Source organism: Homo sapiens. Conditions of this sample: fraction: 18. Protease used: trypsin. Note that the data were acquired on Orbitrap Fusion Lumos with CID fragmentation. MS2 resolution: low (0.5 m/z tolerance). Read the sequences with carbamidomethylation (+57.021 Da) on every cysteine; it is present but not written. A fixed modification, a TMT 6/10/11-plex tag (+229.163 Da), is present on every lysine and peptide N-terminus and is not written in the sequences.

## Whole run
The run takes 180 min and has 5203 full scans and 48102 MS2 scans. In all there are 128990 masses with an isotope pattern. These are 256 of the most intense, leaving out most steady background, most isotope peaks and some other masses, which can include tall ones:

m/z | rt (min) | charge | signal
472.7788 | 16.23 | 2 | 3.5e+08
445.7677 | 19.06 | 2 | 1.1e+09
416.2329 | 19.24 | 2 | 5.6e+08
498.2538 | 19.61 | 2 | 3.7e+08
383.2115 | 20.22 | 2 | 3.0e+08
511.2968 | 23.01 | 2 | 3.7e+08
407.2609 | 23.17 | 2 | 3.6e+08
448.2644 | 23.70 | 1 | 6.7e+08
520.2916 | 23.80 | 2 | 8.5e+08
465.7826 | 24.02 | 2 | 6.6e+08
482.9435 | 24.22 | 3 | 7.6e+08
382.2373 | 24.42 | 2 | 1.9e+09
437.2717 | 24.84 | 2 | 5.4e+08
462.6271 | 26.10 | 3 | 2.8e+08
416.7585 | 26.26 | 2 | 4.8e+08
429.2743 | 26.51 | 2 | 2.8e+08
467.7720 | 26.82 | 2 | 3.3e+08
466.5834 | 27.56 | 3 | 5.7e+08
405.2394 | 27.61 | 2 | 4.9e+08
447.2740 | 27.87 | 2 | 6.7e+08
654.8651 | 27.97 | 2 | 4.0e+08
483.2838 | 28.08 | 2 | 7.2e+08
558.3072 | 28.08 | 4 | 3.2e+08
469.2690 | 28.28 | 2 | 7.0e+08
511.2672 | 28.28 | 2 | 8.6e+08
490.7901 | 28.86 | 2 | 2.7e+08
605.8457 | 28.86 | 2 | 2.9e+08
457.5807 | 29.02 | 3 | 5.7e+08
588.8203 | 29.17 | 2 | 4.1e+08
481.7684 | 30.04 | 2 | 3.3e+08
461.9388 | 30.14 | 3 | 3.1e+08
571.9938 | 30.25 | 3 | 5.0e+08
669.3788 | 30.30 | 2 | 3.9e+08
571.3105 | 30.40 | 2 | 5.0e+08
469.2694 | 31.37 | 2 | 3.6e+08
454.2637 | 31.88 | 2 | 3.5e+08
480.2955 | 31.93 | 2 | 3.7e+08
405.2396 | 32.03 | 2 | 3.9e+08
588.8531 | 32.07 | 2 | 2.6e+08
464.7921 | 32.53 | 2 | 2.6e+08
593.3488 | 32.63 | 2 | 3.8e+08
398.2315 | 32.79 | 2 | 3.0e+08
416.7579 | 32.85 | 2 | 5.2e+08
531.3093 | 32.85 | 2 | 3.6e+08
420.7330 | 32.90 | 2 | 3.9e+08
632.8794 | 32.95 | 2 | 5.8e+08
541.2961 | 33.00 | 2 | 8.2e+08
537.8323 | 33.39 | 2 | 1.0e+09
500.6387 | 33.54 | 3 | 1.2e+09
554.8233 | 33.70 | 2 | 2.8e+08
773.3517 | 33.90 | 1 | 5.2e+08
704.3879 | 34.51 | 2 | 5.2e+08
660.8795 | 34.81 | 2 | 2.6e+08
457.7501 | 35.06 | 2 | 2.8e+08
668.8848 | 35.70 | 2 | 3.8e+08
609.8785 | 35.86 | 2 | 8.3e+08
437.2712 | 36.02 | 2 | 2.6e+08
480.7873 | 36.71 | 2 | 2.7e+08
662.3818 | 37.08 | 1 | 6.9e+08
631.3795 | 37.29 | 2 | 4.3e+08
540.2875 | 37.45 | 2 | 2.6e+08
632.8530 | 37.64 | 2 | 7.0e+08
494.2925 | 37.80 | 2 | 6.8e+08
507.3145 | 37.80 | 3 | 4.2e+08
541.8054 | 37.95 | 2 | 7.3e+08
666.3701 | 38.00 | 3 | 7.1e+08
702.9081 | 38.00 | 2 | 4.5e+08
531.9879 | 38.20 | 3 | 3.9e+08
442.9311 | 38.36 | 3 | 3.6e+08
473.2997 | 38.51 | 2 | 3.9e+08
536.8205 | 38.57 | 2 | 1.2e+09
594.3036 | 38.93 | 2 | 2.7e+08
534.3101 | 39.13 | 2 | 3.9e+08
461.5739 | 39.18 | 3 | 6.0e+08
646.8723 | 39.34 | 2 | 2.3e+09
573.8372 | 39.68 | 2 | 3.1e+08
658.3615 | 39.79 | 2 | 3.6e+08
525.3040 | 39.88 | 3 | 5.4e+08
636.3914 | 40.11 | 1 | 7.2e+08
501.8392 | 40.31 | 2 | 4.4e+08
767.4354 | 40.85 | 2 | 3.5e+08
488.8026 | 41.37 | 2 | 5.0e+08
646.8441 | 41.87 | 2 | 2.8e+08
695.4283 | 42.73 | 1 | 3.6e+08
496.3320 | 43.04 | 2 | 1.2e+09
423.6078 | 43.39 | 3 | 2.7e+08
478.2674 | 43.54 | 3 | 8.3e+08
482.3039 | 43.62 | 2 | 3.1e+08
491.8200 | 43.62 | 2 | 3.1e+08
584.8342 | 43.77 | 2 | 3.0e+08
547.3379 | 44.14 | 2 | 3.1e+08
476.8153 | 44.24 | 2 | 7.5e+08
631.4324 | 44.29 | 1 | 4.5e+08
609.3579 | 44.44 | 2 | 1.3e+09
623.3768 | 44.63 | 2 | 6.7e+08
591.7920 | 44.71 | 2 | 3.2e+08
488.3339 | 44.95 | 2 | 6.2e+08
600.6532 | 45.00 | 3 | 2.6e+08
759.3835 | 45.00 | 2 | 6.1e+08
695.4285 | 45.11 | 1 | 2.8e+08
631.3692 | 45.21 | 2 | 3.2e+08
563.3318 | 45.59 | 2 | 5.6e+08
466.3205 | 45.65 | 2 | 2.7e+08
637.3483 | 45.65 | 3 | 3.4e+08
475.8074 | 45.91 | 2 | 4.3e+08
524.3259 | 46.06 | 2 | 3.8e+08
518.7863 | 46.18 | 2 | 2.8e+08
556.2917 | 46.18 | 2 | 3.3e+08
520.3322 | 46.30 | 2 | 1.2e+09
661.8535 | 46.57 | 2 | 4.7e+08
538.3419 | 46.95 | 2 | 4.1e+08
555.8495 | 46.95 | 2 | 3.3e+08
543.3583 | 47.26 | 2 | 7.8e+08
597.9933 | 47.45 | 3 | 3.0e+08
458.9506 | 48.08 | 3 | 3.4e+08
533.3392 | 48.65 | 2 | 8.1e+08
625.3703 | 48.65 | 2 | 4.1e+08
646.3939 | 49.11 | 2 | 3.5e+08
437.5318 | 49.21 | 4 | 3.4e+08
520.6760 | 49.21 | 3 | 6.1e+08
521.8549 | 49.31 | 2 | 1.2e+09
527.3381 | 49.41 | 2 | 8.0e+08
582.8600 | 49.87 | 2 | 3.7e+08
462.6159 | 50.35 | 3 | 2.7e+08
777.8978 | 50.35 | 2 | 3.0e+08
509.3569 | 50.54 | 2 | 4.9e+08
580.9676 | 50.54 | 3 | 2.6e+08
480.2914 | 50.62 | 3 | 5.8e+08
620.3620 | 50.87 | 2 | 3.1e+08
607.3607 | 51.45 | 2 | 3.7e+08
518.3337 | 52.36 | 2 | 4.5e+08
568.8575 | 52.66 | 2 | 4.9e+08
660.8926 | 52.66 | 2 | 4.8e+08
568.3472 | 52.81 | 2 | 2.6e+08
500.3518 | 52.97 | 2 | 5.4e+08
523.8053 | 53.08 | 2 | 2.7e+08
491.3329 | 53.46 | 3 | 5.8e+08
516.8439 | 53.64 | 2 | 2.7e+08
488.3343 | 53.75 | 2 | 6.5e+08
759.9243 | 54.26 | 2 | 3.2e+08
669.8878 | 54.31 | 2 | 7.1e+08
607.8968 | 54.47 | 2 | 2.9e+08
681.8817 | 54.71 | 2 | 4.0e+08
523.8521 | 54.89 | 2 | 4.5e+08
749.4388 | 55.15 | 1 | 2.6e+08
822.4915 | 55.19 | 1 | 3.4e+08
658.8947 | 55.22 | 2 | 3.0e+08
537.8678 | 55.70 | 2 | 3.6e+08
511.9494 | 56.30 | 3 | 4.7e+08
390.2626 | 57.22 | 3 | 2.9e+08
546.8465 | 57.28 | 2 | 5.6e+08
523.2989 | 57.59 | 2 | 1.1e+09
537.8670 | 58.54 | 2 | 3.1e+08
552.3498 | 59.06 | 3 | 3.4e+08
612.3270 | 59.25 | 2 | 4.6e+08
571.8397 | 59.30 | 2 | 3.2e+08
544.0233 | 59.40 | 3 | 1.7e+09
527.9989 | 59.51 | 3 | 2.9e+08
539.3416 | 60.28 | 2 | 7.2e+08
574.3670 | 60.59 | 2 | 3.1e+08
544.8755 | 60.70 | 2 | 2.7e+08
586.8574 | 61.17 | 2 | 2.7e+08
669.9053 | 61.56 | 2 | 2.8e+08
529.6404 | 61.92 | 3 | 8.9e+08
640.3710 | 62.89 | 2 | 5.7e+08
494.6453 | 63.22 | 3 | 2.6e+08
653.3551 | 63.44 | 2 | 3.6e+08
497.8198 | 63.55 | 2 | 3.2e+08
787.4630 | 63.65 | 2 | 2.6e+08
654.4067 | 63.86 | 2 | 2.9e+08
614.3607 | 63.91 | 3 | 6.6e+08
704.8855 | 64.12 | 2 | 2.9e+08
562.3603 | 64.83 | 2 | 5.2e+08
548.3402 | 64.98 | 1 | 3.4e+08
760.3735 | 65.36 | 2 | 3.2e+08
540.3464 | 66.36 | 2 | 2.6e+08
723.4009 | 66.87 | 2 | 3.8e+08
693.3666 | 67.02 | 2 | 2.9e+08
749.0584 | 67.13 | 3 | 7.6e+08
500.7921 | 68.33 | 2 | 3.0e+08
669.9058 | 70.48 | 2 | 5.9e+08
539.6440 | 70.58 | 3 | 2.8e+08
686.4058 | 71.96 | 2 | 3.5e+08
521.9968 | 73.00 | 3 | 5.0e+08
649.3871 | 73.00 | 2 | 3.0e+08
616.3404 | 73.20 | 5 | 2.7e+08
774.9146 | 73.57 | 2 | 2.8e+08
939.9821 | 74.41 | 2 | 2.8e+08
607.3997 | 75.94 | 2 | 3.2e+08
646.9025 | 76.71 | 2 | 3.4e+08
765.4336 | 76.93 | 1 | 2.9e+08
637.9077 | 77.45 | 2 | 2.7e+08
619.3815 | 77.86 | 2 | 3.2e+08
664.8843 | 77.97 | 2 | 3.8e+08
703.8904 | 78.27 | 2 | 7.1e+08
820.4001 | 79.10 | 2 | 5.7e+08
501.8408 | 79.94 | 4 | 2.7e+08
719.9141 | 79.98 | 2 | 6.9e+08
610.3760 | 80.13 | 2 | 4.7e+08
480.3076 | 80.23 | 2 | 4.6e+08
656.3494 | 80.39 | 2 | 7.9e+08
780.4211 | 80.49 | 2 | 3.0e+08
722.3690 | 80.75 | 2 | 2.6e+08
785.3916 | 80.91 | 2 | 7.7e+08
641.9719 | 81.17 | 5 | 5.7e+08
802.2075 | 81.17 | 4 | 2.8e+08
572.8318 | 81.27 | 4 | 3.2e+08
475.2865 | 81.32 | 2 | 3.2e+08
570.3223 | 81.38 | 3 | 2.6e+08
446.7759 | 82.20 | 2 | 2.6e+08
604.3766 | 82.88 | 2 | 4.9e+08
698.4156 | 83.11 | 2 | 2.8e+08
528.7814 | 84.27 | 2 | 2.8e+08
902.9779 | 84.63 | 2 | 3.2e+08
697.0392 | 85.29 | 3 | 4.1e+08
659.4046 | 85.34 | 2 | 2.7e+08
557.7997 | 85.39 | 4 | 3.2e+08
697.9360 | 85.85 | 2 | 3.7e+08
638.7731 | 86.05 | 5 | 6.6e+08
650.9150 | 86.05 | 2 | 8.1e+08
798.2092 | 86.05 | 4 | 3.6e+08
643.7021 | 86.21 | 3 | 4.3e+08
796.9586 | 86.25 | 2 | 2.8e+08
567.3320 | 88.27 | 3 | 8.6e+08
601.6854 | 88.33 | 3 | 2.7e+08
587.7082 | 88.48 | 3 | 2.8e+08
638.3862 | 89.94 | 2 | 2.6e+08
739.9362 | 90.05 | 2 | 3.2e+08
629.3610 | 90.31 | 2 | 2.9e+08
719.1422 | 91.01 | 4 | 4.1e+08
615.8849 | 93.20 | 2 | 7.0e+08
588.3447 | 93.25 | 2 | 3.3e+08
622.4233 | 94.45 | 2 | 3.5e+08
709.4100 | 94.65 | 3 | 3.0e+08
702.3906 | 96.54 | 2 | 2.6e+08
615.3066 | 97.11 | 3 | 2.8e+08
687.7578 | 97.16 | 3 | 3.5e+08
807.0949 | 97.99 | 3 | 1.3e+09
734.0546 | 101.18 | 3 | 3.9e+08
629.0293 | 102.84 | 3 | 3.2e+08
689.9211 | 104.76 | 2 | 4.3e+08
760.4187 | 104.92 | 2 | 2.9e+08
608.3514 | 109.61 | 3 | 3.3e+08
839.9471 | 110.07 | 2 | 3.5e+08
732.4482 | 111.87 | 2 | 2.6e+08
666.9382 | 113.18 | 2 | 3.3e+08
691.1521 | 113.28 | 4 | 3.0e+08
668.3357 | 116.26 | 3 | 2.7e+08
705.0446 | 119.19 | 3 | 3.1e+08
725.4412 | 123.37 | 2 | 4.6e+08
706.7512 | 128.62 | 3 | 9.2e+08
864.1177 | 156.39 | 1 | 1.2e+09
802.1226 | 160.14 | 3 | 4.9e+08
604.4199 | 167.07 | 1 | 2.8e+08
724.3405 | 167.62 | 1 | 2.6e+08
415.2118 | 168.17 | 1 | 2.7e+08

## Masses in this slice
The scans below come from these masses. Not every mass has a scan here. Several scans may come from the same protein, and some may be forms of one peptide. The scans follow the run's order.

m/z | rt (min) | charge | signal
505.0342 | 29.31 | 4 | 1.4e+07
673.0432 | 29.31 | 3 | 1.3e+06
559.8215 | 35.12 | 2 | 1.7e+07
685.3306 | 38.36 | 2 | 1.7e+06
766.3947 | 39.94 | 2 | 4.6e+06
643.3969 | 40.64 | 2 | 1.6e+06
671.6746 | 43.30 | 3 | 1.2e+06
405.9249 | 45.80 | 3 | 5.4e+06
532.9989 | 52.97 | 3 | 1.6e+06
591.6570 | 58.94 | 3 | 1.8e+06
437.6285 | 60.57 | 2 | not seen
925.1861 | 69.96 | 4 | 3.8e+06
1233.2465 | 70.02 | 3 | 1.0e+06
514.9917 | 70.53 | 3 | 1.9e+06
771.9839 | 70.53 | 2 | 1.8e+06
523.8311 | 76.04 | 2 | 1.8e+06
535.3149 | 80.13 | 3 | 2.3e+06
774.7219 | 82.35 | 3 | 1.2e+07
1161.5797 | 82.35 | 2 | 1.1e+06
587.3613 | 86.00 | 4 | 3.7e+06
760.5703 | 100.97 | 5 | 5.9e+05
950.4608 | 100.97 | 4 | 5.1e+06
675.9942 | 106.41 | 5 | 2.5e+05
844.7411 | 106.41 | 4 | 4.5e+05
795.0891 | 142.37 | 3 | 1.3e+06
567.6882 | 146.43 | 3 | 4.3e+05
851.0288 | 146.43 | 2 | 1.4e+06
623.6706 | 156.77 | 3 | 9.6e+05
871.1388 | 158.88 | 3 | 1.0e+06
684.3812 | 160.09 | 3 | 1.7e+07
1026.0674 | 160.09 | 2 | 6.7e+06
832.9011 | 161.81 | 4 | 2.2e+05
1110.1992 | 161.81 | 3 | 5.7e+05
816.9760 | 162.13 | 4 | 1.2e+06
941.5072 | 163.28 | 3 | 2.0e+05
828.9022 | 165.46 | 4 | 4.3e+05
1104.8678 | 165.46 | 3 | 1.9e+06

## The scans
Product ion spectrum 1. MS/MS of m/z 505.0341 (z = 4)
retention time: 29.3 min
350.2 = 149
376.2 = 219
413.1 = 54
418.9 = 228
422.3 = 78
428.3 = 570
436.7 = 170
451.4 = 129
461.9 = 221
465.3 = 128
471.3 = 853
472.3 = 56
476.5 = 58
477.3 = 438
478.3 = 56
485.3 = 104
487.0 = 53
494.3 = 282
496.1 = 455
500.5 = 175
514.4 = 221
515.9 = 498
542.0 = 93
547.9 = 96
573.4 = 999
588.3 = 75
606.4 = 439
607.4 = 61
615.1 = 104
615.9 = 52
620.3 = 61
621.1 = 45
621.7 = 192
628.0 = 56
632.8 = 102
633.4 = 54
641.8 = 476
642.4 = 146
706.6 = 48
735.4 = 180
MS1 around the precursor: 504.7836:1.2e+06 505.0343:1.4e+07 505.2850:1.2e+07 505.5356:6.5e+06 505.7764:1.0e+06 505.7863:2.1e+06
Peptide: NSLKEDHEETK, probability 99%
Ion assignments:
376.2  y1
413.1  b2-H2O
436.7  y5 2+
451.4  b4 2+
471.3  b8 3+
477.3  y2
478.3  y2 isotope
494.3  y6 2+
500.5  p-H2O 4+
515.9  b5 2+
573.4  b6 2+
588.3  y3-H2O
606.4  y3
607.4  y3 isotope
632.8  b7-H2O 2+
641.8  b7 2+
706.6  b8 2+
735.4  y4

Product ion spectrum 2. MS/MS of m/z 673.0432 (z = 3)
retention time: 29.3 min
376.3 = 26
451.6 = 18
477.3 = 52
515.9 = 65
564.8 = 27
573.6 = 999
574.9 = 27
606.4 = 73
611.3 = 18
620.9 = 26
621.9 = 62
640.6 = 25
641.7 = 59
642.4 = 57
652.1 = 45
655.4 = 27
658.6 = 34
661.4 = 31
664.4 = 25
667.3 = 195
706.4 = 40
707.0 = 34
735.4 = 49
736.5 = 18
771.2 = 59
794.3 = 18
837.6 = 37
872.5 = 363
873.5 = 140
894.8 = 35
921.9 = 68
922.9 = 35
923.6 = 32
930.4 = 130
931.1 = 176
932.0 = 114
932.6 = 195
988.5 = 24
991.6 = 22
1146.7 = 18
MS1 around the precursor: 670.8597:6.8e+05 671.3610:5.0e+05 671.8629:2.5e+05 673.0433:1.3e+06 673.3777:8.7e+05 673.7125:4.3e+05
The same neutral mass as scan 1, in a different charge state and at about the same time. The peaks in common include that scan's b5 2+, b6 2+, b8 2+, y1, y2, y3 and y4.
Peptide: NSLKEDHEETK, probability 99%
Ion assignments:
376.3  y1
477.3  y2
515.9  b5 2+
573.6  b6 2+
606.4  y3
667.3  p-H2O 3+
706.4  b8 2+
735.4  y4
736.5  y4 isotope
837.6  y10 2+
872.5  y5
873.5  y5 isotope

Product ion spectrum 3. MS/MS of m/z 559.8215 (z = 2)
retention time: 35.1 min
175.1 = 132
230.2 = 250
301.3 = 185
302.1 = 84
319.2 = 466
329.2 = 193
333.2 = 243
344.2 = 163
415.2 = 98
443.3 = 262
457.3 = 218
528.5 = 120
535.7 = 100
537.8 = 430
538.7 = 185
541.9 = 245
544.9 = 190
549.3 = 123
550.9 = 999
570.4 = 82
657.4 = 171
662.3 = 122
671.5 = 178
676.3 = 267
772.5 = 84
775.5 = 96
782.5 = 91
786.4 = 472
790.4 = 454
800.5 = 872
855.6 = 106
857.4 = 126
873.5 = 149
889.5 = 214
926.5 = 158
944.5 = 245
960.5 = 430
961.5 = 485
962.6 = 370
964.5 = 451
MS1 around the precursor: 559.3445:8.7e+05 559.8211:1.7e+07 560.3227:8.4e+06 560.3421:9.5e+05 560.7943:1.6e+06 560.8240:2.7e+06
Peptide: VQLTEGSR, probability 99%
Ion assignments:
175.1  y1
301.3  a1
319.2  y3
329.2  b1
457.3  b2
549.3  y5
550.9  p-H2O 2+
570.4  b3
662.3  y6
671.5  b4
772.5  a5 or y7-H2O
782.5  b5-H2O
790.4  y7
800.5  b5
857.4  b6
926.5  b7-H2O
944.5  b7

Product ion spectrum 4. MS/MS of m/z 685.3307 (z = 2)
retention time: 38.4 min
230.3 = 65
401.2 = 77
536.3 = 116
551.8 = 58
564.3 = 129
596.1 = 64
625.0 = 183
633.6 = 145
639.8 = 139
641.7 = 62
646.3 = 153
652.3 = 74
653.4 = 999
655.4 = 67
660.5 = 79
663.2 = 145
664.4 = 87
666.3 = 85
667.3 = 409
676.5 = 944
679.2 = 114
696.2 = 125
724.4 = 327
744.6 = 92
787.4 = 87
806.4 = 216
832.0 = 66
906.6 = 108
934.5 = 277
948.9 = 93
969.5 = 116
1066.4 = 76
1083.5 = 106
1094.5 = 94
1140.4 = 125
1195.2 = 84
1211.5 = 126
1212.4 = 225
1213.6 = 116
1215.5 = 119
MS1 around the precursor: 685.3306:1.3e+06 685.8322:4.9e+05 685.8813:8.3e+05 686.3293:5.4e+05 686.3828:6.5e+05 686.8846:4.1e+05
Peptide: GNYCPICTR, probability 99%
Ion assignments:
401.2  b2
536.3  a3
564.3  b3
646.3  y5
676.5  p-H2O 2+
724.4  b4
806.4  y6
934.5  b6
969.5  y7
1083.5  y8
1094.5  b7

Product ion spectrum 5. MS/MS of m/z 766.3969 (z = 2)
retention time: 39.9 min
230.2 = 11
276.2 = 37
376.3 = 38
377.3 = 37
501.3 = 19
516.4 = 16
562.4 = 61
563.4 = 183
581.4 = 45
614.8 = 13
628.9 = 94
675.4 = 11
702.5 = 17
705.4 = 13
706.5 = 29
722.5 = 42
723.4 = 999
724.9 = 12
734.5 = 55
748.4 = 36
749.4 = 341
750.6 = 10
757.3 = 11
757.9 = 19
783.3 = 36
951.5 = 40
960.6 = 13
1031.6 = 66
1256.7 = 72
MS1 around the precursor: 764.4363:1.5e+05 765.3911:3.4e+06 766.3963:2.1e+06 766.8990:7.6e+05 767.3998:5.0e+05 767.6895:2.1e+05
Peptide: TLHPAPNAPQPC, probability 85%
Ion assignments:
276.2  y2
501.3  y4
563.4  b3-H2O
581.4  b3
628.9  b10 2+
749.4  b5
750.6  b5 isotope
783.3  y7
951.5  y9
960.6  b7
1031.6  b8
1256.7  b10

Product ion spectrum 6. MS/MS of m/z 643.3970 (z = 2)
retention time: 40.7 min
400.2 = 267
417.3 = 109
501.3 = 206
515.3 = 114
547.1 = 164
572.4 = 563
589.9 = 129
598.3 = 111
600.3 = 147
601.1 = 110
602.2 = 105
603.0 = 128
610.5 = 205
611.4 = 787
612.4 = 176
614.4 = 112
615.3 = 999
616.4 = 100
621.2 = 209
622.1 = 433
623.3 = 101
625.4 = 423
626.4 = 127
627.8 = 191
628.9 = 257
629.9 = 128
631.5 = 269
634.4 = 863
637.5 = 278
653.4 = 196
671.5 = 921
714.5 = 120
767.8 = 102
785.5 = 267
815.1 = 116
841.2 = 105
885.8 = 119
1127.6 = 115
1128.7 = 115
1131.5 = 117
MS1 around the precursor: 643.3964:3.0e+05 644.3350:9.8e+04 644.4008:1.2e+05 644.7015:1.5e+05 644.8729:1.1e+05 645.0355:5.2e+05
Peptide: EAAAVPAAK, probability 90%
Ion assignments:
501.3  b3
572.4  b4
615.3  y4
616.4  y4 isotope
634.4  p-H2O 2+
653.4  b5-H2O
671.5  b5
714.5  y5
785.5  y6

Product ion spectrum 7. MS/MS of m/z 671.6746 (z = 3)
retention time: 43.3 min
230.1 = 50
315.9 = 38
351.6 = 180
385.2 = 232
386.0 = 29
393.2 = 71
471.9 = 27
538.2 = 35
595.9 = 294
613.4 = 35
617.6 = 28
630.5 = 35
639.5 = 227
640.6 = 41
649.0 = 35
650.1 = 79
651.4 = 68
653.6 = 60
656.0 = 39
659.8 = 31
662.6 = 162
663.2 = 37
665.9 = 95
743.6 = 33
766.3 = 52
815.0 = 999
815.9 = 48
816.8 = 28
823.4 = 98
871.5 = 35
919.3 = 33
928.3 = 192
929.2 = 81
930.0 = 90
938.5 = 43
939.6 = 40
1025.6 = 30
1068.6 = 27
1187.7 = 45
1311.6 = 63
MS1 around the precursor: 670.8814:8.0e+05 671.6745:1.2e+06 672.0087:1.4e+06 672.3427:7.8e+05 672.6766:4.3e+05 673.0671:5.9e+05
Peptide: KDASSQDCYDIPR, probability 99%
Ion assignments:
351.6  b2 2+
385.2  y3
538.2  b6 2+
595.9  b7 2+
663.2  y5
665.9  p-H2O 3+
815.0  b10 2+
823.4  y6
871.5  b11 2+
938.5  y7
1311.6  y11

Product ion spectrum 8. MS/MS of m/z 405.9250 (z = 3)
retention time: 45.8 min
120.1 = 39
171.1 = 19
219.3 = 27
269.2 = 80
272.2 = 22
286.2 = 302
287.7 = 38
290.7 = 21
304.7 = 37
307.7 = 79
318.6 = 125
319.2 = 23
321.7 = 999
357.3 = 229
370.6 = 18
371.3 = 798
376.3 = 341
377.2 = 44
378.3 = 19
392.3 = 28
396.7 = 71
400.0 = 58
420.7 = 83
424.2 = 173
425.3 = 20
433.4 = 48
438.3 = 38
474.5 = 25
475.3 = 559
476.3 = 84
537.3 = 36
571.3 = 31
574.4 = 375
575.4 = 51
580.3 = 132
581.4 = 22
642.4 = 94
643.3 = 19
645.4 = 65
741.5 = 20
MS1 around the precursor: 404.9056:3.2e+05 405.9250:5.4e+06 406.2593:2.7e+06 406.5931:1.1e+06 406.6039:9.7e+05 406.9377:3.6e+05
Peptide: GHFAVVK, probability 99%
Ion assignments:
120.1  F immonium
286.2  b3 2+
287.7  y3 2+
321.7  b4 2+
371.3  b5 2+
376.3  y1
377.2  y1 isotope
396.7  y5 2+
420.7  b6 2+
424.2  b2
425.3  b2 isotope
475.3  y2
476.3  y2 isotope
571.3  b3
574.4  y3
575.4  y3 isotope
642.4  b4
643.3  b4 isotope
645.4  y4
741.5  b5

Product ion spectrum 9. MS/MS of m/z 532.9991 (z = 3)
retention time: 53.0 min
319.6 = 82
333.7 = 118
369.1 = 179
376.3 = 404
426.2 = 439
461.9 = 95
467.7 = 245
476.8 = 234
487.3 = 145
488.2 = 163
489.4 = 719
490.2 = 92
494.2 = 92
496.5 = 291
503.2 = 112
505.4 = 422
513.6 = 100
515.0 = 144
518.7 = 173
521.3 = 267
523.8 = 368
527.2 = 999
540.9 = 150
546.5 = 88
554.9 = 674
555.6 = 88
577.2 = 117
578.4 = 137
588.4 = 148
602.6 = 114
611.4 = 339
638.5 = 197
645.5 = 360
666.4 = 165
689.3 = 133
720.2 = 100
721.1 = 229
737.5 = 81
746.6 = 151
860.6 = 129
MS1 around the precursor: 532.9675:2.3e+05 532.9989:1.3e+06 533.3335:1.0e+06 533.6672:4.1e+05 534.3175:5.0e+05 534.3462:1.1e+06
Peptide: IVSHANTGVLK, probability 99%
Ion assignments:
333.7  b4 2+
376.3  y1
426.2  b6 2+
467.7  b7-H2O 2+
476.8  b7 2+
489.4  y2
490.2  y2 isotope
496.5  b8-H2O 2+
505.4  b8 2+
527.2  p-H2O 3+
554.9  b9 2+
578.4  y9 2+
588.4  y3
611.4  b10 2+
638.5  a4
645.5  y4
666.4  b4
737.5  b5
746.6  y5
860.6  y6

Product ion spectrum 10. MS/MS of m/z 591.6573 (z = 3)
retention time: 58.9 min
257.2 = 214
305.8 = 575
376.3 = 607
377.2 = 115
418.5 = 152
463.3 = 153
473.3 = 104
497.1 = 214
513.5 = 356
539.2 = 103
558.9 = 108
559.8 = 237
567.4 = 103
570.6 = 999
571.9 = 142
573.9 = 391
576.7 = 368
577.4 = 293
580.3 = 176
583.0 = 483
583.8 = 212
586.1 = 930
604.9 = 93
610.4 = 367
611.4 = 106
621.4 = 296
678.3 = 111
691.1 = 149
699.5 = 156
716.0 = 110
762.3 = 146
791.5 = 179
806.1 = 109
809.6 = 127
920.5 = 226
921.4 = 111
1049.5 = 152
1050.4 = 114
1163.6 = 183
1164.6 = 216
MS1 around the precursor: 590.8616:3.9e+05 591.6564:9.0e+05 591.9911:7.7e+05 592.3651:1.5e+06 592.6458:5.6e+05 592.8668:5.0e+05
Peptide: IYDGLEENPHK, probability 99%
Ion assignments:
257.2  y2 2+
305.8  y3 2+
376.3  y1
377.2  y1 isotope
418.5  y5-H2O 2+
513.5  y2
576.7  y8 2+
610.4  y3
611.4  y3 isotope
621.4  b3
678.3  b4
699.5  b10 2+
716.0  y10 2+
791.5  b5
920.5  b6
921.4  b6 isotope
1049.5  b7
1050.4  b7 isotope
1163.6  b8

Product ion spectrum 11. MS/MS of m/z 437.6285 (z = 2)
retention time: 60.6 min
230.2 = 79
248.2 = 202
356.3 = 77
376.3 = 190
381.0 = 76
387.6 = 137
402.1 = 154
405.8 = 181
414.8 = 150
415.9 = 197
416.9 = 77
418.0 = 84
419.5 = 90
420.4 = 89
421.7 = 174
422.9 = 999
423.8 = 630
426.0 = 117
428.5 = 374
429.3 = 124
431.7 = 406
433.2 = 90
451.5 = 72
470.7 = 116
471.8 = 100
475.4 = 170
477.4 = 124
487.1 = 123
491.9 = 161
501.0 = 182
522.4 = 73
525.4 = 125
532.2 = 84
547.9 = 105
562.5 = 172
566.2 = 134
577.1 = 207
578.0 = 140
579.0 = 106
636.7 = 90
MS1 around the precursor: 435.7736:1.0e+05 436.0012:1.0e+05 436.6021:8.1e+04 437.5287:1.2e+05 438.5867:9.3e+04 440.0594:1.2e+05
Peptide: none found

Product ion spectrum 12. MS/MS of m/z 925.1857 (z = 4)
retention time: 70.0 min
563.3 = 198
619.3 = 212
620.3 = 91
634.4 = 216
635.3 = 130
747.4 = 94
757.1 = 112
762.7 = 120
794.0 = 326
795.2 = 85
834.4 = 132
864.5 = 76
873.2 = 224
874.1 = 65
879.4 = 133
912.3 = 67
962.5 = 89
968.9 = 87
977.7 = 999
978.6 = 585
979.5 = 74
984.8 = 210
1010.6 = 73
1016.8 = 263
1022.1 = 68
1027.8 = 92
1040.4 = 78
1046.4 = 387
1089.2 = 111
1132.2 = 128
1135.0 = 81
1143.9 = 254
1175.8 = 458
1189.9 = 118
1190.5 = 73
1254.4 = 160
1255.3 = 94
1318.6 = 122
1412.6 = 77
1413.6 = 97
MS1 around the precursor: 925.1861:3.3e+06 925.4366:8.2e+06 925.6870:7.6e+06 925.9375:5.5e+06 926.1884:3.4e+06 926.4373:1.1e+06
Peptide: SSSQPSSCCSDPSKPGGNVEGATQSLAEQMR, probability 90%
Ion assignments:
563.3  y4
619.3  b4
620.3  b4 isotope
634.4  y5
747.4  y6
762.7  y20 3+
834.4  y7
873.2  y17 2+
962.5  y8
977.7  b14 2+
1143.9  y20 2+
1189.9  b19 2+
1254.4  b20 2+
1412.6  b11

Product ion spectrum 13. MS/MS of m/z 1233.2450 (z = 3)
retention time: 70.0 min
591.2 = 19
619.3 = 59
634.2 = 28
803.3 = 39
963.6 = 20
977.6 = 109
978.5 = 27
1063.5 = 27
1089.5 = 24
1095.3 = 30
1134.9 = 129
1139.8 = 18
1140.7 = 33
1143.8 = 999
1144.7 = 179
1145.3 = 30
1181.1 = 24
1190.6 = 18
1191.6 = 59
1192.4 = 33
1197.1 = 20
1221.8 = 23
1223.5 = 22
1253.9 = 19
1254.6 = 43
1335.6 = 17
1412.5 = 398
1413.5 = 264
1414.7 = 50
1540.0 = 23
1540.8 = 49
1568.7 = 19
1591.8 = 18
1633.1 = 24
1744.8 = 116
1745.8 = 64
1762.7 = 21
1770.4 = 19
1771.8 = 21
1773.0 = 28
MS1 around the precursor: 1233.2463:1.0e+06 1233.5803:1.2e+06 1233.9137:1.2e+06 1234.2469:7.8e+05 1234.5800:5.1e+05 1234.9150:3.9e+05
The same neutral mass as scan 12, at another charge and at about the same time. Recurring here: that scan's b4, b11, b14 2+, y5 and y20 2+.
Peptide: SSSQPSSCCSDPSKPGGNVEGATQSLAEQMR, probability 90%
Ion assignments:
619.3  b4
634.2  y5
803.3  b6
977.6  b14 2+
1063.5  y9
1095.3  y19 2+
1134.9  y20-H2O 2+ or y20-NH3 2+
1143.8  y20 2+
1191.6  y11
1412.5  b11
1413.5  b11 isotope
1540.0  y27 2+
1744.8  y17
1745.8  y17 isotope

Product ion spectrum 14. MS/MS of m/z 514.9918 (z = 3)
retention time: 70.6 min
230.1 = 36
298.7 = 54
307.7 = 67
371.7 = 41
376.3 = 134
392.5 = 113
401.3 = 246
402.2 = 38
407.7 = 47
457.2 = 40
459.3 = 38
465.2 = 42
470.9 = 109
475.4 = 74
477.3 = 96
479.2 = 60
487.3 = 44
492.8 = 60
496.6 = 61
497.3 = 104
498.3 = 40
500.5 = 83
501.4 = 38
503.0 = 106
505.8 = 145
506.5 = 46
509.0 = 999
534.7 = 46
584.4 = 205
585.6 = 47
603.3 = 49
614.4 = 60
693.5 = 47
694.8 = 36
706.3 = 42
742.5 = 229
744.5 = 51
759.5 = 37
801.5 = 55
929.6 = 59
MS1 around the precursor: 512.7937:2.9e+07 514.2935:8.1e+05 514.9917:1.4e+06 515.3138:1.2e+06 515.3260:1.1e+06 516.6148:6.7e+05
Peptide: ASLIQPTQVK, probability 99%
Ion assignments:
371.7  b5 2+
376.3  y1
392.5  y5-H2O 2+
401.3  y5 2+
465.2  y6 2+
470.9  b7 2+
475.4  y2
509.0  p-H2O 3+
584.4  b9 2+
603.3  y3
614.4  b4
742.5  b5
801.5  y5
929.6  y6

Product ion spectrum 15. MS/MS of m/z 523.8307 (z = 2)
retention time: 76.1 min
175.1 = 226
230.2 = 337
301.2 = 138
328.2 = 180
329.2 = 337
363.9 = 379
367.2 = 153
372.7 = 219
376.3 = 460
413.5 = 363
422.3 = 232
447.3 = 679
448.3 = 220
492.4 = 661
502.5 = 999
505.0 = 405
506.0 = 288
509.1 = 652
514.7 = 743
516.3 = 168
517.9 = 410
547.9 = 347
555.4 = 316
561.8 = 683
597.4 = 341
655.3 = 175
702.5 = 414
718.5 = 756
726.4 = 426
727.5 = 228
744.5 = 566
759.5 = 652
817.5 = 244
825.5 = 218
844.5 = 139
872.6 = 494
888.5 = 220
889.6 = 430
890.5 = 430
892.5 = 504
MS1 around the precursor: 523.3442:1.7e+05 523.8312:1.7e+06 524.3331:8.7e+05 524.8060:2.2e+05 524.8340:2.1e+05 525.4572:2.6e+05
Peptide: VYPLGLR, probability 95%
Ion assignments:
175.1  y1
301.2  a1
328.2  y3-NH3
329.2  b1
492.4  b2
514.7  p-H2O 2+
555.4  y5
702.5  b4
718.5  y6
759.5  b5
872.6  b6

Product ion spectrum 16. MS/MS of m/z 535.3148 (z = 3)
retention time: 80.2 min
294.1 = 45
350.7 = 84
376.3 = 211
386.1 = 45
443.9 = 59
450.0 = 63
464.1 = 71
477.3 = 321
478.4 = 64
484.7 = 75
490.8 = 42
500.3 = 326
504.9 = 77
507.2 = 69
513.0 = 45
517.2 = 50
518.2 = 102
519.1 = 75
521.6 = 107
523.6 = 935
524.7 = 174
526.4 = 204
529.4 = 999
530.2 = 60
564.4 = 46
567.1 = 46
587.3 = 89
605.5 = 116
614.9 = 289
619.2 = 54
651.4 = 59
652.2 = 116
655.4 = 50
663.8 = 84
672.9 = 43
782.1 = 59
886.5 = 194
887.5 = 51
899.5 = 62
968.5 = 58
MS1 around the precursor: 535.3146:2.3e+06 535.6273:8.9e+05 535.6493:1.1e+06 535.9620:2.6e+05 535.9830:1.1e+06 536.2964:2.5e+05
Peptide: VELEADLQTK, probability 99%
Ion assignments:
376.3  y1
477.3  y2
478.4  y2 isotope
500.3  b7 2+
517.2  y7 2+
529.4  p-H2O 3+
564.4  b8 2+
587.3  y3-H2O
605.5  y3
614.9  b9 2+
886.5  b6

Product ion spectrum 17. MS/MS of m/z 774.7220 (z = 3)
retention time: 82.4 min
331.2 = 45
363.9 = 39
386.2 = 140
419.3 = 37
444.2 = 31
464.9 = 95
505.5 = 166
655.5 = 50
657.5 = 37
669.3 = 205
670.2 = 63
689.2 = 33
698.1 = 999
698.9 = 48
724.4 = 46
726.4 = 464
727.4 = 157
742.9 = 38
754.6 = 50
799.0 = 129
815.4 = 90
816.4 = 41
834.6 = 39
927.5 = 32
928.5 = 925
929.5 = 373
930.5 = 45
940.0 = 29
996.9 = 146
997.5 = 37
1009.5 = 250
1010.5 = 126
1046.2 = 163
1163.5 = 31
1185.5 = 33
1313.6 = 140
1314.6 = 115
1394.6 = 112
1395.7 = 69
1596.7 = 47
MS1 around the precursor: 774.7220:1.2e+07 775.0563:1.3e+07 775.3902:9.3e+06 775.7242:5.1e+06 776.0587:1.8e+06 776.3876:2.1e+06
Peptide: GPDGVCIPCQPGEPGQLVGR, probability 90%
Ion assignments:
331.2  y3
363.9  y7 2+
444.2  y4
464.9  b7 2+
505.5  y10 2+
655.5  b5
657.5  b10 2+
698.1  y13 2+
726.4  y7
727.4  y7 isotope
754.6  y14 2+
799.0  b13 2+
815.4  b6
816.4  b6 isotope
834.6  y15 2+
928.5  b7
929.5  b7 isotope
940.0  b16 2+
996.9  b17 2+
997.5  a8
1009.5  y10
1010.5  y10 isotope
1046.2  b18 2+
1185.5  b9
1313.6  b10
1314.6  b10 isotope
1394.6  y13
1395.7  y13 isotope
1596.7  b13

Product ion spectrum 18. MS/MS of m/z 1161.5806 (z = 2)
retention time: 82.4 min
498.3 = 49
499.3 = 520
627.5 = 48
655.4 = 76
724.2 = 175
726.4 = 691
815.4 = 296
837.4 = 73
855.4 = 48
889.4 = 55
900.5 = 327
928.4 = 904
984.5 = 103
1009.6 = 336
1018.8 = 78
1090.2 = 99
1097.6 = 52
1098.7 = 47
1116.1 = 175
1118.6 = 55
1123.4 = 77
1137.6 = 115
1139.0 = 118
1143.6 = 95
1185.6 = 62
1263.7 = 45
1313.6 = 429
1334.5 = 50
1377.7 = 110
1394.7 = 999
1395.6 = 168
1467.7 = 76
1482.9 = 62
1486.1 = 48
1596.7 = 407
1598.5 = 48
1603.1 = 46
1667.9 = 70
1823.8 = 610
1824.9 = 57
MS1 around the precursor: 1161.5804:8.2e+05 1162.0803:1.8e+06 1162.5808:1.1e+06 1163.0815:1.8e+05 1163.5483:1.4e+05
The same neutral mass as scan 17, in a different charge state and at about the same time. Recurring here: that scan's b6, b7, b9, b10, b13, y7, y10 and y13.
Peptide: GPDGVCIPCQPGEPGQLVGR, probability 90%
Ion assignments:
499.3  b3
627.5  a5
655.4  b5
726.4  y7
815.4  b6
837.4  y8-H2O
855.4  y8
900.5  a7
928.4  b7
1009.6  y10
1137.6  y11
1185.6  b9
1313.6  b10
1377.7  y13-NH3
1394.7  y13
1395.6  y13 isotope
1467.7  b12
1596.7  b13
1667.9  y15
1823.8  y17
1824.9  y17 isotope

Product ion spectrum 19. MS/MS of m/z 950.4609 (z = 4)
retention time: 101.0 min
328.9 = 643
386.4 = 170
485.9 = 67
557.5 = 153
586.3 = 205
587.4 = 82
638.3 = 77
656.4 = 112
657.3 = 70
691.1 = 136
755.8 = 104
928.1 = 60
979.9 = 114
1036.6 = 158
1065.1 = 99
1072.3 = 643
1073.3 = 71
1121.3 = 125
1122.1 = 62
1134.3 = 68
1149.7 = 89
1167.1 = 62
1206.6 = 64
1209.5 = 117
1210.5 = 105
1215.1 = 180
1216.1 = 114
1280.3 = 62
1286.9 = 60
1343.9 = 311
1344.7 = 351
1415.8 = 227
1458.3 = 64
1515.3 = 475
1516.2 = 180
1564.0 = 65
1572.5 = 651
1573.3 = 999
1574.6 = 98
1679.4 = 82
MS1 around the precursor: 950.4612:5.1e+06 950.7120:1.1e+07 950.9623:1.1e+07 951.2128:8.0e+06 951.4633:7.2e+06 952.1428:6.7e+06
Peptide: AVGEPMRPLAEECCQLGLGLCDQVDDPDLRR, probability 90%
Ion assignments:
328.9  y5 2+
386.4  y6 2+
485.9  b7 2+
557.5  y9 2+
586.3  b4
587.4  b4 isotope
638.3  y5-H2O
656.4  y5
691.1  b11 2+
755.8  b12 2+
979.9  b15 2+
1072.3  y27 3+
1121.3  b18 2+
1149.7  b19 2+
1167.1  y30 3+
1343.9  b22 2+
1572.5  b26 2+

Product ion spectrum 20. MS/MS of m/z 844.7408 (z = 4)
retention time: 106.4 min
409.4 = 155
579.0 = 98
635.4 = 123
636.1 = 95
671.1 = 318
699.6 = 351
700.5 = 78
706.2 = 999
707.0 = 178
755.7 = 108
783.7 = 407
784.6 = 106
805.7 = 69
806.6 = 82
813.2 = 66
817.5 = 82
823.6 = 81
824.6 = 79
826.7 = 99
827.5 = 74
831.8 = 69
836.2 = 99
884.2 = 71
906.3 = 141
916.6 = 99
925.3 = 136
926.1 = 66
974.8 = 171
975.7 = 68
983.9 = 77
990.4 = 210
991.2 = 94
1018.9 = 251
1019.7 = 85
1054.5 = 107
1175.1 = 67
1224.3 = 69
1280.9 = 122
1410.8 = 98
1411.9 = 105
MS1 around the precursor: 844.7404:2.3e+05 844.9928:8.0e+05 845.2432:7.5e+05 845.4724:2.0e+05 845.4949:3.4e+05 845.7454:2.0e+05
Peptide: KDDLPELAGPALSTVPPASLKPTASGR, probability 90%
Ion assignments:
409.4  b3 2+
579.0  b6 2+
635.4  b7 2+
671.1  b8 2+
699.6  b9 2+
706.2  y12 2+
755.7  y13 2+
783.7  b11 2+
817.5  b3
906.3  y16 2+
974.8  b15-H2O 2+
983.9  b15 2+
990.4  y18 2+
1018.9  y19 2+
1054.5  y20 2+
1175.1  y22 2+
1410.8  y12
1411.9  y12 isotope

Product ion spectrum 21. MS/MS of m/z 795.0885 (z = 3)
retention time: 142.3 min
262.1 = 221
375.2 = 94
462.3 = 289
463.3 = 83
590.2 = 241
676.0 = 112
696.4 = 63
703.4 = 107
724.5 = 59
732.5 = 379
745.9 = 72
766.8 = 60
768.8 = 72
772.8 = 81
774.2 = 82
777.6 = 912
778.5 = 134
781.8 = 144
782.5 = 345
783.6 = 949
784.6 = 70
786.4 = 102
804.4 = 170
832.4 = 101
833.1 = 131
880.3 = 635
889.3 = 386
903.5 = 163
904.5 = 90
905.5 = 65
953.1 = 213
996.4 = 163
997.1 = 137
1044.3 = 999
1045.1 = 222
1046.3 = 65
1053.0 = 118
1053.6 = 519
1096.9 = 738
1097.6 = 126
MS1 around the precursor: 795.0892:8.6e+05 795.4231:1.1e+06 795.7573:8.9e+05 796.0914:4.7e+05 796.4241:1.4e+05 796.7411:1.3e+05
Peptide: no reliable match

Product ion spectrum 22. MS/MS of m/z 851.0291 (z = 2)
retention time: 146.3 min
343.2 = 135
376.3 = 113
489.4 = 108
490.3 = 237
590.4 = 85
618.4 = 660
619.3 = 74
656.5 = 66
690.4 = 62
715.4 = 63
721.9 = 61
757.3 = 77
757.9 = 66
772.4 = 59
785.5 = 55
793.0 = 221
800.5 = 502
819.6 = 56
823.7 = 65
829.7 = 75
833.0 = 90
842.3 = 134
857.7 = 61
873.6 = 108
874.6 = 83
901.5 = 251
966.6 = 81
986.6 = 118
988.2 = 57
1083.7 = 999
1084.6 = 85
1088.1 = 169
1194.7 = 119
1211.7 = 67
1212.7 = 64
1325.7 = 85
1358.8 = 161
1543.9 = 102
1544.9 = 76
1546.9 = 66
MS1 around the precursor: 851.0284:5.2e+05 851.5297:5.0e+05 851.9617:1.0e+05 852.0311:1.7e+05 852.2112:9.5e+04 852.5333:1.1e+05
Peptide: LFQPWPTLLK, probability 99%
Ion assignments:
343.2  b1
376.3  y1
489.4  y2
490.3  b2
590.4  a3
618.4  b3
619.3  b3 isotope
715.4  b4
800.5  y5
842.3  p-H2O 2+
901.5  b5
986.6  y6
1083.7  y7
1084.6  y7 isotope
1194.7  y8-NH3 or b8-H2O
1211.7  y8
1212.7  b8
1325.7  b9
1358.8  y9

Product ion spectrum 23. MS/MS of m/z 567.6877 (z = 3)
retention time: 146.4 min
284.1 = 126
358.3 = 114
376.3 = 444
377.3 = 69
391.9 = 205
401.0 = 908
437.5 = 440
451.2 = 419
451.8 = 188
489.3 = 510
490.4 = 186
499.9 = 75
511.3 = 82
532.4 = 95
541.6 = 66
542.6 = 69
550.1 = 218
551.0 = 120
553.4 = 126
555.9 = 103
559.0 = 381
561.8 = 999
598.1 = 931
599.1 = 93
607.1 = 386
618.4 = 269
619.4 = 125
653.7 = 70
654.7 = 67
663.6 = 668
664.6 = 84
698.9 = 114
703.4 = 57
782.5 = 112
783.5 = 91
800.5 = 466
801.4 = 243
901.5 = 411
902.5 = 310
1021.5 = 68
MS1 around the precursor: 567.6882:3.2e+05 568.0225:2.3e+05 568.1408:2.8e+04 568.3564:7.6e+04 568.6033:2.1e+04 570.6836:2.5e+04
Same neutral mass as scan 22, in a different charge state and at about the same time. The peaks in common include scan 22's b3, b5, y1, y2 and y5.
Peptide: LFQPWPTLLK, probability 99%
Ion assignments:
358.3  y1-H2O or b4 2+
376.3  y1
377.3  y1 isotope
391.9  y5-H2O 2+
401.0  y5 2+
451.2  b5 2+
489.3  y2
499.9  b6 2+
542.6  y7 2+
561.8  p-H2O 3+
607.1  b8 2+
618.4  b3
619.4  b3 isotope
663.6  b9 2+
703.4  y4
782.5  y5-H2O
800.5  y5
801.4  y5 isotope
901.5  b5

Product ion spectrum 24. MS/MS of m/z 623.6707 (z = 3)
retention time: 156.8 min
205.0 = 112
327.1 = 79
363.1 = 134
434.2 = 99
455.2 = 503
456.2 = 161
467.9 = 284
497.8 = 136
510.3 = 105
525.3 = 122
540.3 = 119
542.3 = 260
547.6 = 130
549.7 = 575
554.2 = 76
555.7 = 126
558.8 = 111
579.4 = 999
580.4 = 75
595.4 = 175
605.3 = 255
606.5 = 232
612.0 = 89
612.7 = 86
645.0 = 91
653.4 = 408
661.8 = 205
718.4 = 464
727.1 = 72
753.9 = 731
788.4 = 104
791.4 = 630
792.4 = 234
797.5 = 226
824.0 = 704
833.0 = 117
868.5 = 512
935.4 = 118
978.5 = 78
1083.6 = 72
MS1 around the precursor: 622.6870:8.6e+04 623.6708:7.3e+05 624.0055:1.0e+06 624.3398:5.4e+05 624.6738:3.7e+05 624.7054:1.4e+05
Peptide: APAALPALCDLLASAAD, probability 90%
Ion assignments:
205.0  y2
327.1  b5 2+
363.1  y4
434.2  y5
467.9  b8 2+
540.3  b4
547.6  b9 2+
605.3  b10 2+
653.4  b5
661.8  b11 2+
718.4  b12 2+
753.9  b13 2+
788.4  b14-H2O 2+
797.5  b14 2+
824.0  b15-H2O 2+
833.0  b15 2+
868.5  b16 2+
935.4  y9

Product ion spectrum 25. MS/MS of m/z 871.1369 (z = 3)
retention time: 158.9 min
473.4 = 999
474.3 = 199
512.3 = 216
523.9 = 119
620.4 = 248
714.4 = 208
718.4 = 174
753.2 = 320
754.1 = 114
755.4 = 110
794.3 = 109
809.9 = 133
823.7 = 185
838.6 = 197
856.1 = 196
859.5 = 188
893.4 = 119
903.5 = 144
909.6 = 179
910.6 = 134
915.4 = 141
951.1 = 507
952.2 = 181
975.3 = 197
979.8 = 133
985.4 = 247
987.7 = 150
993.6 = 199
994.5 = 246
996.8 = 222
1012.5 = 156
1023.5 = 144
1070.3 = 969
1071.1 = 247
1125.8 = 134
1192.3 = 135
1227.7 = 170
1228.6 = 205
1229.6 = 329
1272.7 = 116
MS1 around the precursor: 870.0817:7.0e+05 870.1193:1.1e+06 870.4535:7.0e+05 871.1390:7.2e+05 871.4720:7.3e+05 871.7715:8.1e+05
Peptide: PANPPGVLALLDEECWFPK, probability 90%
Ion assignments:
473.4  y2
474.3  y2 isotope
512.3  b3
523.9  b9 2+
620.4  y3
823.7  b14 2+
903.5  b15 2+
987.7  b16-H2O 2+
996.8  b16 2+
1070.3  b17 2+
1272.7  b11

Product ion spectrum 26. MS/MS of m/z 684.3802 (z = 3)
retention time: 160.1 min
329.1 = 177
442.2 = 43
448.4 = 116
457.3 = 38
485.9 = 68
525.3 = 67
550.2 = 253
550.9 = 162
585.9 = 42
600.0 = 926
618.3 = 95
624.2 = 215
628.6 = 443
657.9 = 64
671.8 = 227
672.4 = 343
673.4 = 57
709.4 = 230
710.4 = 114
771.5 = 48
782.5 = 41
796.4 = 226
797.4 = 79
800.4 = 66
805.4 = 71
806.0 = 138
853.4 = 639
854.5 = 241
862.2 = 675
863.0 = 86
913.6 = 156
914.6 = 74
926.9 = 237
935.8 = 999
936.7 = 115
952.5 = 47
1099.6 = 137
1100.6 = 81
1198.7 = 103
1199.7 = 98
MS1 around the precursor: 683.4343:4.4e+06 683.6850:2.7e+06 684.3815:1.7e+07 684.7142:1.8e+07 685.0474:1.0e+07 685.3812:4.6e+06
Peptide: LLNETLGEVGSPGLLFY, probability 99%
Ion assignments:
329.1  y2
442.2  y3
457.3  b6 2+
485.9  b7 2+
550.2  b8 2+
600.0  b9 2+
628.6  b10 2+
671.8  b11 2+
709.4  y6
710.4  y6 isotope
782.5  b5-H2O
796.4  y7
797.4  y7 isotope
800.4  b5
805.4  b14 2+
853.4  y8
854.5  y8 isotope
862.2  b15 2+
913.6  b6
914.6  b6 isotope
935.8  b16 2+
952.5  y9
1099.6  b8
1100.6  b8 isotope
1198.7  b9
1199.7  b9 isotope

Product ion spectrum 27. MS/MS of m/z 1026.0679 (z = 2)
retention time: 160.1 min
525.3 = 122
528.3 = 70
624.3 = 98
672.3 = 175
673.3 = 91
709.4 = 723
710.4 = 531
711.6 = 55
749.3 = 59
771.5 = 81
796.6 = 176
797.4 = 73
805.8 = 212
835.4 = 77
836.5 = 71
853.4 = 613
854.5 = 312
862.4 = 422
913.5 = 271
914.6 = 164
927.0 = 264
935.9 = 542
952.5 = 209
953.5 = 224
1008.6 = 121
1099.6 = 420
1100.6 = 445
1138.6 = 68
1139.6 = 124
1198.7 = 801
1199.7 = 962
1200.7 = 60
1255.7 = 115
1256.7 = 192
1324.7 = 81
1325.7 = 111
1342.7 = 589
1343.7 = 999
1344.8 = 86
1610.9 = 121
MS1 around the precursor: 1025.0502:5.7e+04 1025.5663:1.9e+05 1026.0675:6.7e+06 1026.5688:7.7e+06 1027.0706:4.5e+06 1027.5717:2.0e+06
Same neutral mass as scan 26, in a different charge state and at about the same time. Recurring here: scan 26's b6, b8, b9, y6, y7, y8 and y9.
Peptide: LLNETLGEVGSPGLLFY, probability 90%
Ion assignments:
709.4  y6
796.6  y7
797.4  y7 isotope
835.4  y8-H2O
853.4  y8
854.5  y8 isotope
913.5  b6
914.6  b6 isotope
952.5  y9
953.5  b7-NH3
1099.6  b8
1138.6  y11
1198.7  b9
1255.7  b10
1324.7  b11-H2O
1325.7  b11-NH3
1342.7  b11

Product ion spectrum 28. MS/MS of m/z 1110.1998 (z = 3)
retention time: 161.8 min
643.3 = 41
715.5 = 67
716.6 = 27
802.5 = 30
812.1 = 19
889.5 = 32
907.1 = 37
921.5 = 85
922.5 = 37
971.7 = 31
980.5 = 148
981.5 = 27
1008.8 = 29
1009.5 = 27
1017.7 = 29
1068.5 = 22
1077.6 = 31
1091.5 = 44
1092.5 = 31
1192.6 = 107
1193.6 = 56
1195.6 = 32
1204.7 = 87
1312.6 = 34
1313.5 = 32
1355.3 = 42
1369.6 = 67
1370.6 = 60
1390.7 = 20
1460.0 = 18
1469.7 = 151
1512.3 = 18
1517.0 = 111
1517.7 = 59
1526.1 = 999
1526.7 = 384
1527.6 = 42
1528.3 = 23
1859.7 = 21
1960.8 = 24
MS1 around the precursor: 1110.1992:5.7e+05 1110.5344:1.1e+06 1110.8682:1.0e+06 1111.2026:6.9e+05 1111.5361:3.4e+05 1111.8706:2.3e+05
Peptide: TLSAISSSTDPTSYDGFGPFM[Oxidation]PGFDIIPY, probability 85%
Ion assignments:
715.5  b5
716.6  b5 isotope
802.5  b6
889.5  b7
907.1  b16 2+
921.5  y8
922.5  y8 isotope
980.5  b17 2+
1068.5  y9
1077.6  b9
1192.6  b10
1193.6  b10 isotope
1195.6  b21-H2O 2+
1204.7  b21 2+
1312.6  y11
1313.5  y11 isotope
1369.6  y12
1370.6  y12 isotope
1390.7  b12
1469.7  b26 2+
1517.0  b27-H2O 2+
1526.1  b27 2+

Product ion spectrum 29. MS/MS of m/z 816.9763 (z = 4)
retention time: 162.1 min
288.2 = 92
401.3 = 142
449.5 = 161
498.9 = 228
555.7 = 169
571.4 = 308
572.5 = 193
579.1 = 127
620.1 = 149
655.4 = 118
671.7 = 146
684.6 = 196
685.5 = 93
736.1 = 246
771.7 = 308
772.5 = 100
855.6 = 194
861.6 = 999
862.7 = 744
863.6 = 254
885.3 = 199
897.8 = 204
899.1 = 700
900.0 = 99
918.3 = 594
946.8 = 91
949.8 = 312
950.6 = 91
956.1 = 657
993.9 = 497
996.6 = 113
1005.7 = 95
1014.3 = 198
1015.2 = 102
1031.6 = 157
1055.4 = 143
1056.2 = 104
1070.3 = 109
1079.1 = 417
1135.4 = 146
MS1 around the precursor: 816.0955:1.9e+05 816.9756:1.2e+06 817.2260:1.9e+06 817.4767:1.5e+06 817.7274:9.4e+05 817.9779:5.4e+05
Peptide: VAIAALEVLEEENLAENADKLGIILR, probability 99%
Ion assignments:
288.2  y2
401.3  y3
449.5  b7 2+
571.4  y5
579.1  y8 2+
620.1  b10 2+
655.4  b5
671.7  y10 2+
684.6  y6
685.5  y6 isotope
736.1  y11 2+
771.7  y12 2+
885.3  y14 2+
897.8  b7
918.3  y23 3+
949.8  y15 2+
956.1  y24 3+
996.6  b8
1014.3  y16 2+
1055.4  b18 2+
1135.4  y18 2+

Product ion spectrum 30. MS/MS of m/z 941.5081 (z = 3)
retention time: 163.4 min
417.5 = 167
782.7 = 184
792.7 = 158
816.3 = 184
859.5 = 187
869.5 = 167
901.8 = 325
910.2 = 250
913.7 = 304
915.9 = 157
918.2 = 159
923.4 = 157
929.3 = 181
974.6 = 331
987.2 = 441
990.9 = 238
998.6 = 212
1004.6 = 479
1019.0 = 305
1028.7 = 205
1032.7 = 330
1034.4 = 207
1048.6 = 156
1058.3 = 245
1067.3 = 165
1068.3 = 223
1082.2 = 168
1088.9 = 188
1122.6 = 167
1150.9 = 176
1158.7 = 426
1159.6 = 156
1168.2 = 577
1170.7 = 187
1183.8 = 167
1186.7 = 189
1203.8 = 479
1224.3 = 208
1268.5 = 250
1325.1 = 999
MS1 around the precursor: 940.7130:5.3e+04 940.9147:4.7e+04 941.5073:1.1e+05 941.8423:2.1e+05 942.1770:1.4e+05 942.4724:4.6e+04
Peptide: YSSQLSQVQSLITNVESQLAEIR, probability 60%
Ion assignments:
417.5  y3
782.7  b12 2+
816.3  y7
1122.6  b8
1158.7  y10
1159.6  y10 isotope
1168.2  b19 2+
1203.8  b20 2+
1268.5  b21 2+
1325.1  b22 2+

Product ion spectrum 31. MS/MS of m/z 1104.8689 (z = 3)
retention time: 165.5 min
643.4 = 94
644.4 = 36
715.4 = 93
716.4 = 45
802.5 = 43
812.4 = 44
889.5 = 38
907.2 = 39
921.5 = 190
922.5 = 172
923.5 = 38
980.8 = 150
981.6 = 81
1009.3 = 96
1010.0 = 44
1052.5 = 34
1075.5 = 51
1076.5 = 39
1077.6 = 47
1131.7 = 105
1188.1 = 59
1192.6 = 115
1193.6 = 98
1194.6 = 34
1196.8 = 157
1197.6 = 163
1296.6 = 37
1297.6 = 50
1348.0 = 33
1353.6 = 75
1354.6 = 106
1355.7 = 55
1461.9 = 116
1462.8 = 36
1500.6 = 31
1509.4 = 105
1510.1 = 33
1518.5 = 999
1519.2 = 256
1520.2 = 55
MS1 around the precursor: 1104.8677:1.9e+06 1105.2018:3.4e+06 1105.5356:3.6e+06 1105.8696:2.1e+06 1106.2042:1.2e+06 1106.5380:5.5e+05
Against scan 28, the neutral mass is about 15.99 Da lighter. Shared peaks include scan 28's b5, b6, b7, b9, b10, b17 2+ and y8. Moved by the same mass, divided by the ion's charge: scan 28's b21 2+ to 1196.8, y9 to 1052.5, y11 to 1296.6, y12 to 1353.6.
Peptide: TLSAISSSTDPTSYDGFGPFMPGFDIIPY, probability 90%
Ion assignments:
715.4  b5
716.4  b5 isotope
802.5  b6
889.5  b7
921.5  y8
980.8  b17 2+
1009.3  b18 2+
1052.5  y9
1077.6  b9
1192.6  b10
1193.6  b10 isotope
1196.8  b21 2+
1296.6  y11
1353.6  y12
1500.6  y13

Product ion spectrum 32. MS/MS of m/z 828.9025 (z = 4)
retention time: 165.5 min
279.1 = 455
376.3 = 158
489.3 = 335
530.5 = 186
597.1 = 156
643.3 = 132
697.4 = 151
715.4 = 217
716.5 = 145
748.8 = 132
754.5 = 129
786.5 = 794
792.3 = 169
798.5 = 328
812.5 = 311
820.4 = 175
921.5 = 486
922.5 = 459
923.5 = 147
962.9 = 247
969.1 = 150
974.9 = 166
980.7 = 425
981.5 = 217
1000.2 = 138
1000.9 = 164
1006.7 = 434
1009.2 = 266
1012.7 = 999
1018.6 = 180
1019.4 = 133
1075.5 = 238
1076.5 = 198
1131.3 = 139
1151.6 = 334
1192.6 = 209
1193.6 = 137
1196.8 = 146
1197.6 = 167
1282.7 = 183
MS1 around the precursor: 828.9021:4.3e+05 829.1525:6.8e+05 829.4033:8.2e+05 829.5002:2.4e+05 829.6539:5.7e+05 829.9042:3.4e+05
Same neutral mass as scan 31, in a different charge state and at about the same time. The peaks in common include scan 31's b5, b10, b17 2+, b18 2+, b21 2+ and y8.
Peptide: TLSAISSSTDPTSYDGFGPFMPGFDIIPY, probability 60%
Ion assignments:
279.1  y2
597.1  b10 2+
697.4  b5-H2O
715.4  b5
921.5  y8
980.7  b17 2+
1000.2  b18-H2O 2+
1009.2  b18 2+
1131.3  b20 2+
1192.6  b10
1193.6  b10 isotope
1196.8  b21 2+

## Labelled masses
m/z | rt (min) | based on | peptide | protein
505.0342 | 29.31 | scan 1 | NSLKEDHEETK | SLC20A1
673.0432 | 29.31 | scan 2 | NSLKEDHEETK | SLC20A1
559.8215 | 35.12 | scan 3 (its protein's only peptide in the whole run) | VQLTEGSR | DIAPH3 (rests on one peptide)
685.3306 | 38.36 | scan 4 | GNYCPICTR | KMT2B
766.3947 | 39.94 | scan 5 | TLHPAPNAPQPC | PLCD3
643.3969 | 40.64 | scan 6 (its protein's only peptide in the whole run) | EAAAVPAAK | OTUD1 (rests on one peptide)
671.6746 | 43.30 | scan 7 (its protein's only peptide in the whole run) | KDASSQDCYDIPR | GAB1 (rests on one peptide)
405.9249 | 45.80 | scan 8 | GHFAVVK | SNRK
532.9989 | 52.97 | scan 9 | IVSHANTGVLK | FOCAD
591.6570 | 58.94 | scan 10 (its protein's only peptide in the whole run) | IYDGLEENPHK | LRP12 (rests on one peptide)
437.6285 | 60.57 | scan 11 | unlabelled | -
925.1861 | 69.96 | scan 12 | SSSQPSSCCSDPSKPGGNVEGATQSLAEQMR | SQSTM1
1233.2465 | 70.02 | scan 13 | SSSQPSSCCSDPSKPGGNVEGATQSLAEQMR | SQSTM1
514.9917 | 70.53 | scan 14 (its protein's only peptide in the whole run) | ASLIQPTQVK | IFT88 (rests on one peptide)
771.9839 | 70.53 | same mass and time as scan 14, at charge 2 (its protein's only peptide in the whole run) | ASLIQPTQVK | IFT88 (rests on one peptide)
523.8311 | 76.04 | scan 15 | VYPLGLR | PLCD3
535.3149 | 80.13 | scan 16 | VELEADLQTK | RILPL1
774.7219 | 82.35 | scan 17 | GPDGVCIPCQPGEPGQLVGR | SLC27A4
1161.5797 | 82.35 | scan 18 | GPDGVCIPCQPGEPGQLVGR | SLC27A4
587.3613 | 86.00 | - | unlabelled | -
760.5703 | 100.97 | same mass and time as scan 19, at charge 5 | AVGEPMRPLAEECCQLGLGLCDQVDDPDLRR | IPO4
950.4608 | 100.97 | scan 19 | AVGEPMRPLAEECCQLGLGLCDQVDDPDLRR | IPO4
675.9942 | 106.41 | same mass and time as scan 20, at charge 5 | KDDLPELAGPALSTVPPASLKPTASGR | SNRK
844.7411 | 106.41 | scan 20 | KDDLPELAGPALSTVPPASLKPTASGR | SNRK
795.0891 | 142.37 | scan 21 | unlabelled | -
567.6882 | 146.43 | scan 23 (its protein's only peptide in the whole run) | LFQPWPTLLK | CBLC (rests on one peptide)
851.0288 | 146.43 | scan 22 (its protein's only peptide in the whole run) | LFQPWPTLLK | CBLC (rests on one peptide)
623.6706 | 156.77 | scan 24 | APAALPALCDLLASAAD | IPO4
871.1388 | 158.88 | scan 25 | PANPPGVLALLDEECWFPK | -
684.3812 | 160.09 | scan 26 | LLNETLGEVGSPGLLFY | IPO4
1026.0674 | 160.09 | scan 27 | LLNETLGEVGSPGLLFY | IPO4
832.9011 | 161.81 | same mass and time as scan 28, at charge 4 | TLSAISSSTDPTSYDGFGPFM[Oxidation]PGFDIIPY | OAT
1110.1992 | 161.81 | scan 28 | TLSAISSSTDPTSYDGFGPFM[Oxidation]PGFDIIPY | OAT
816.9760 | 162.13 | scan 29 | VAIAALEVLEEENLAENADKLGIILR | OAT
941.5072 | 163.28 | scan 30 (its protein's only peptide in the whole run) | YSSQLSQVQSLITNVESQLAEIR (uncertain) | KRT31 (or a close relative), if the peptide is right (rests on one peptide)
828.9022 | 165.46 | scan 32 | TLSAISSSTDPTSYDGFGPFMPGFDIIPY (uncertain) | OAT, if the peptide is right
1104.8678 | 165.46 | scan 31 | TLSAISSSTDPTSYDGFGPFMPGFDIIPY | OAT

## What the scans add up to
- Scans 5 and 15: 2 peptides of 1-phosphatidylinositol 4,5-bisphosphate phosphodiesterase delta-3 (PLCD3, Q8N3E9). These scans cover residues 542-553 and 585-591 of its 789 residues.
- Scans 8 and 20: 2 peptides of SNF-related serine/threonine-protein kinase (SNRK, Q9NRH2). These scans cover residues 25-31 and 413-439 of its 765 residues.
- Scans 19, 24, 26 and 27: 3 peptides of Importin-4 (IPO4, Q8TEX9). These scans cover residues 34-50, 163-179 and 554-584 of its 1081 residues.
- Scans 28, 29 and 31: 2 peptides of Ornithine aminotransferase, mitochondrial (OAT, P04181). These scans cover residues 181-209 and 332-357 of its 439 residues. Scan 32 may belong here too.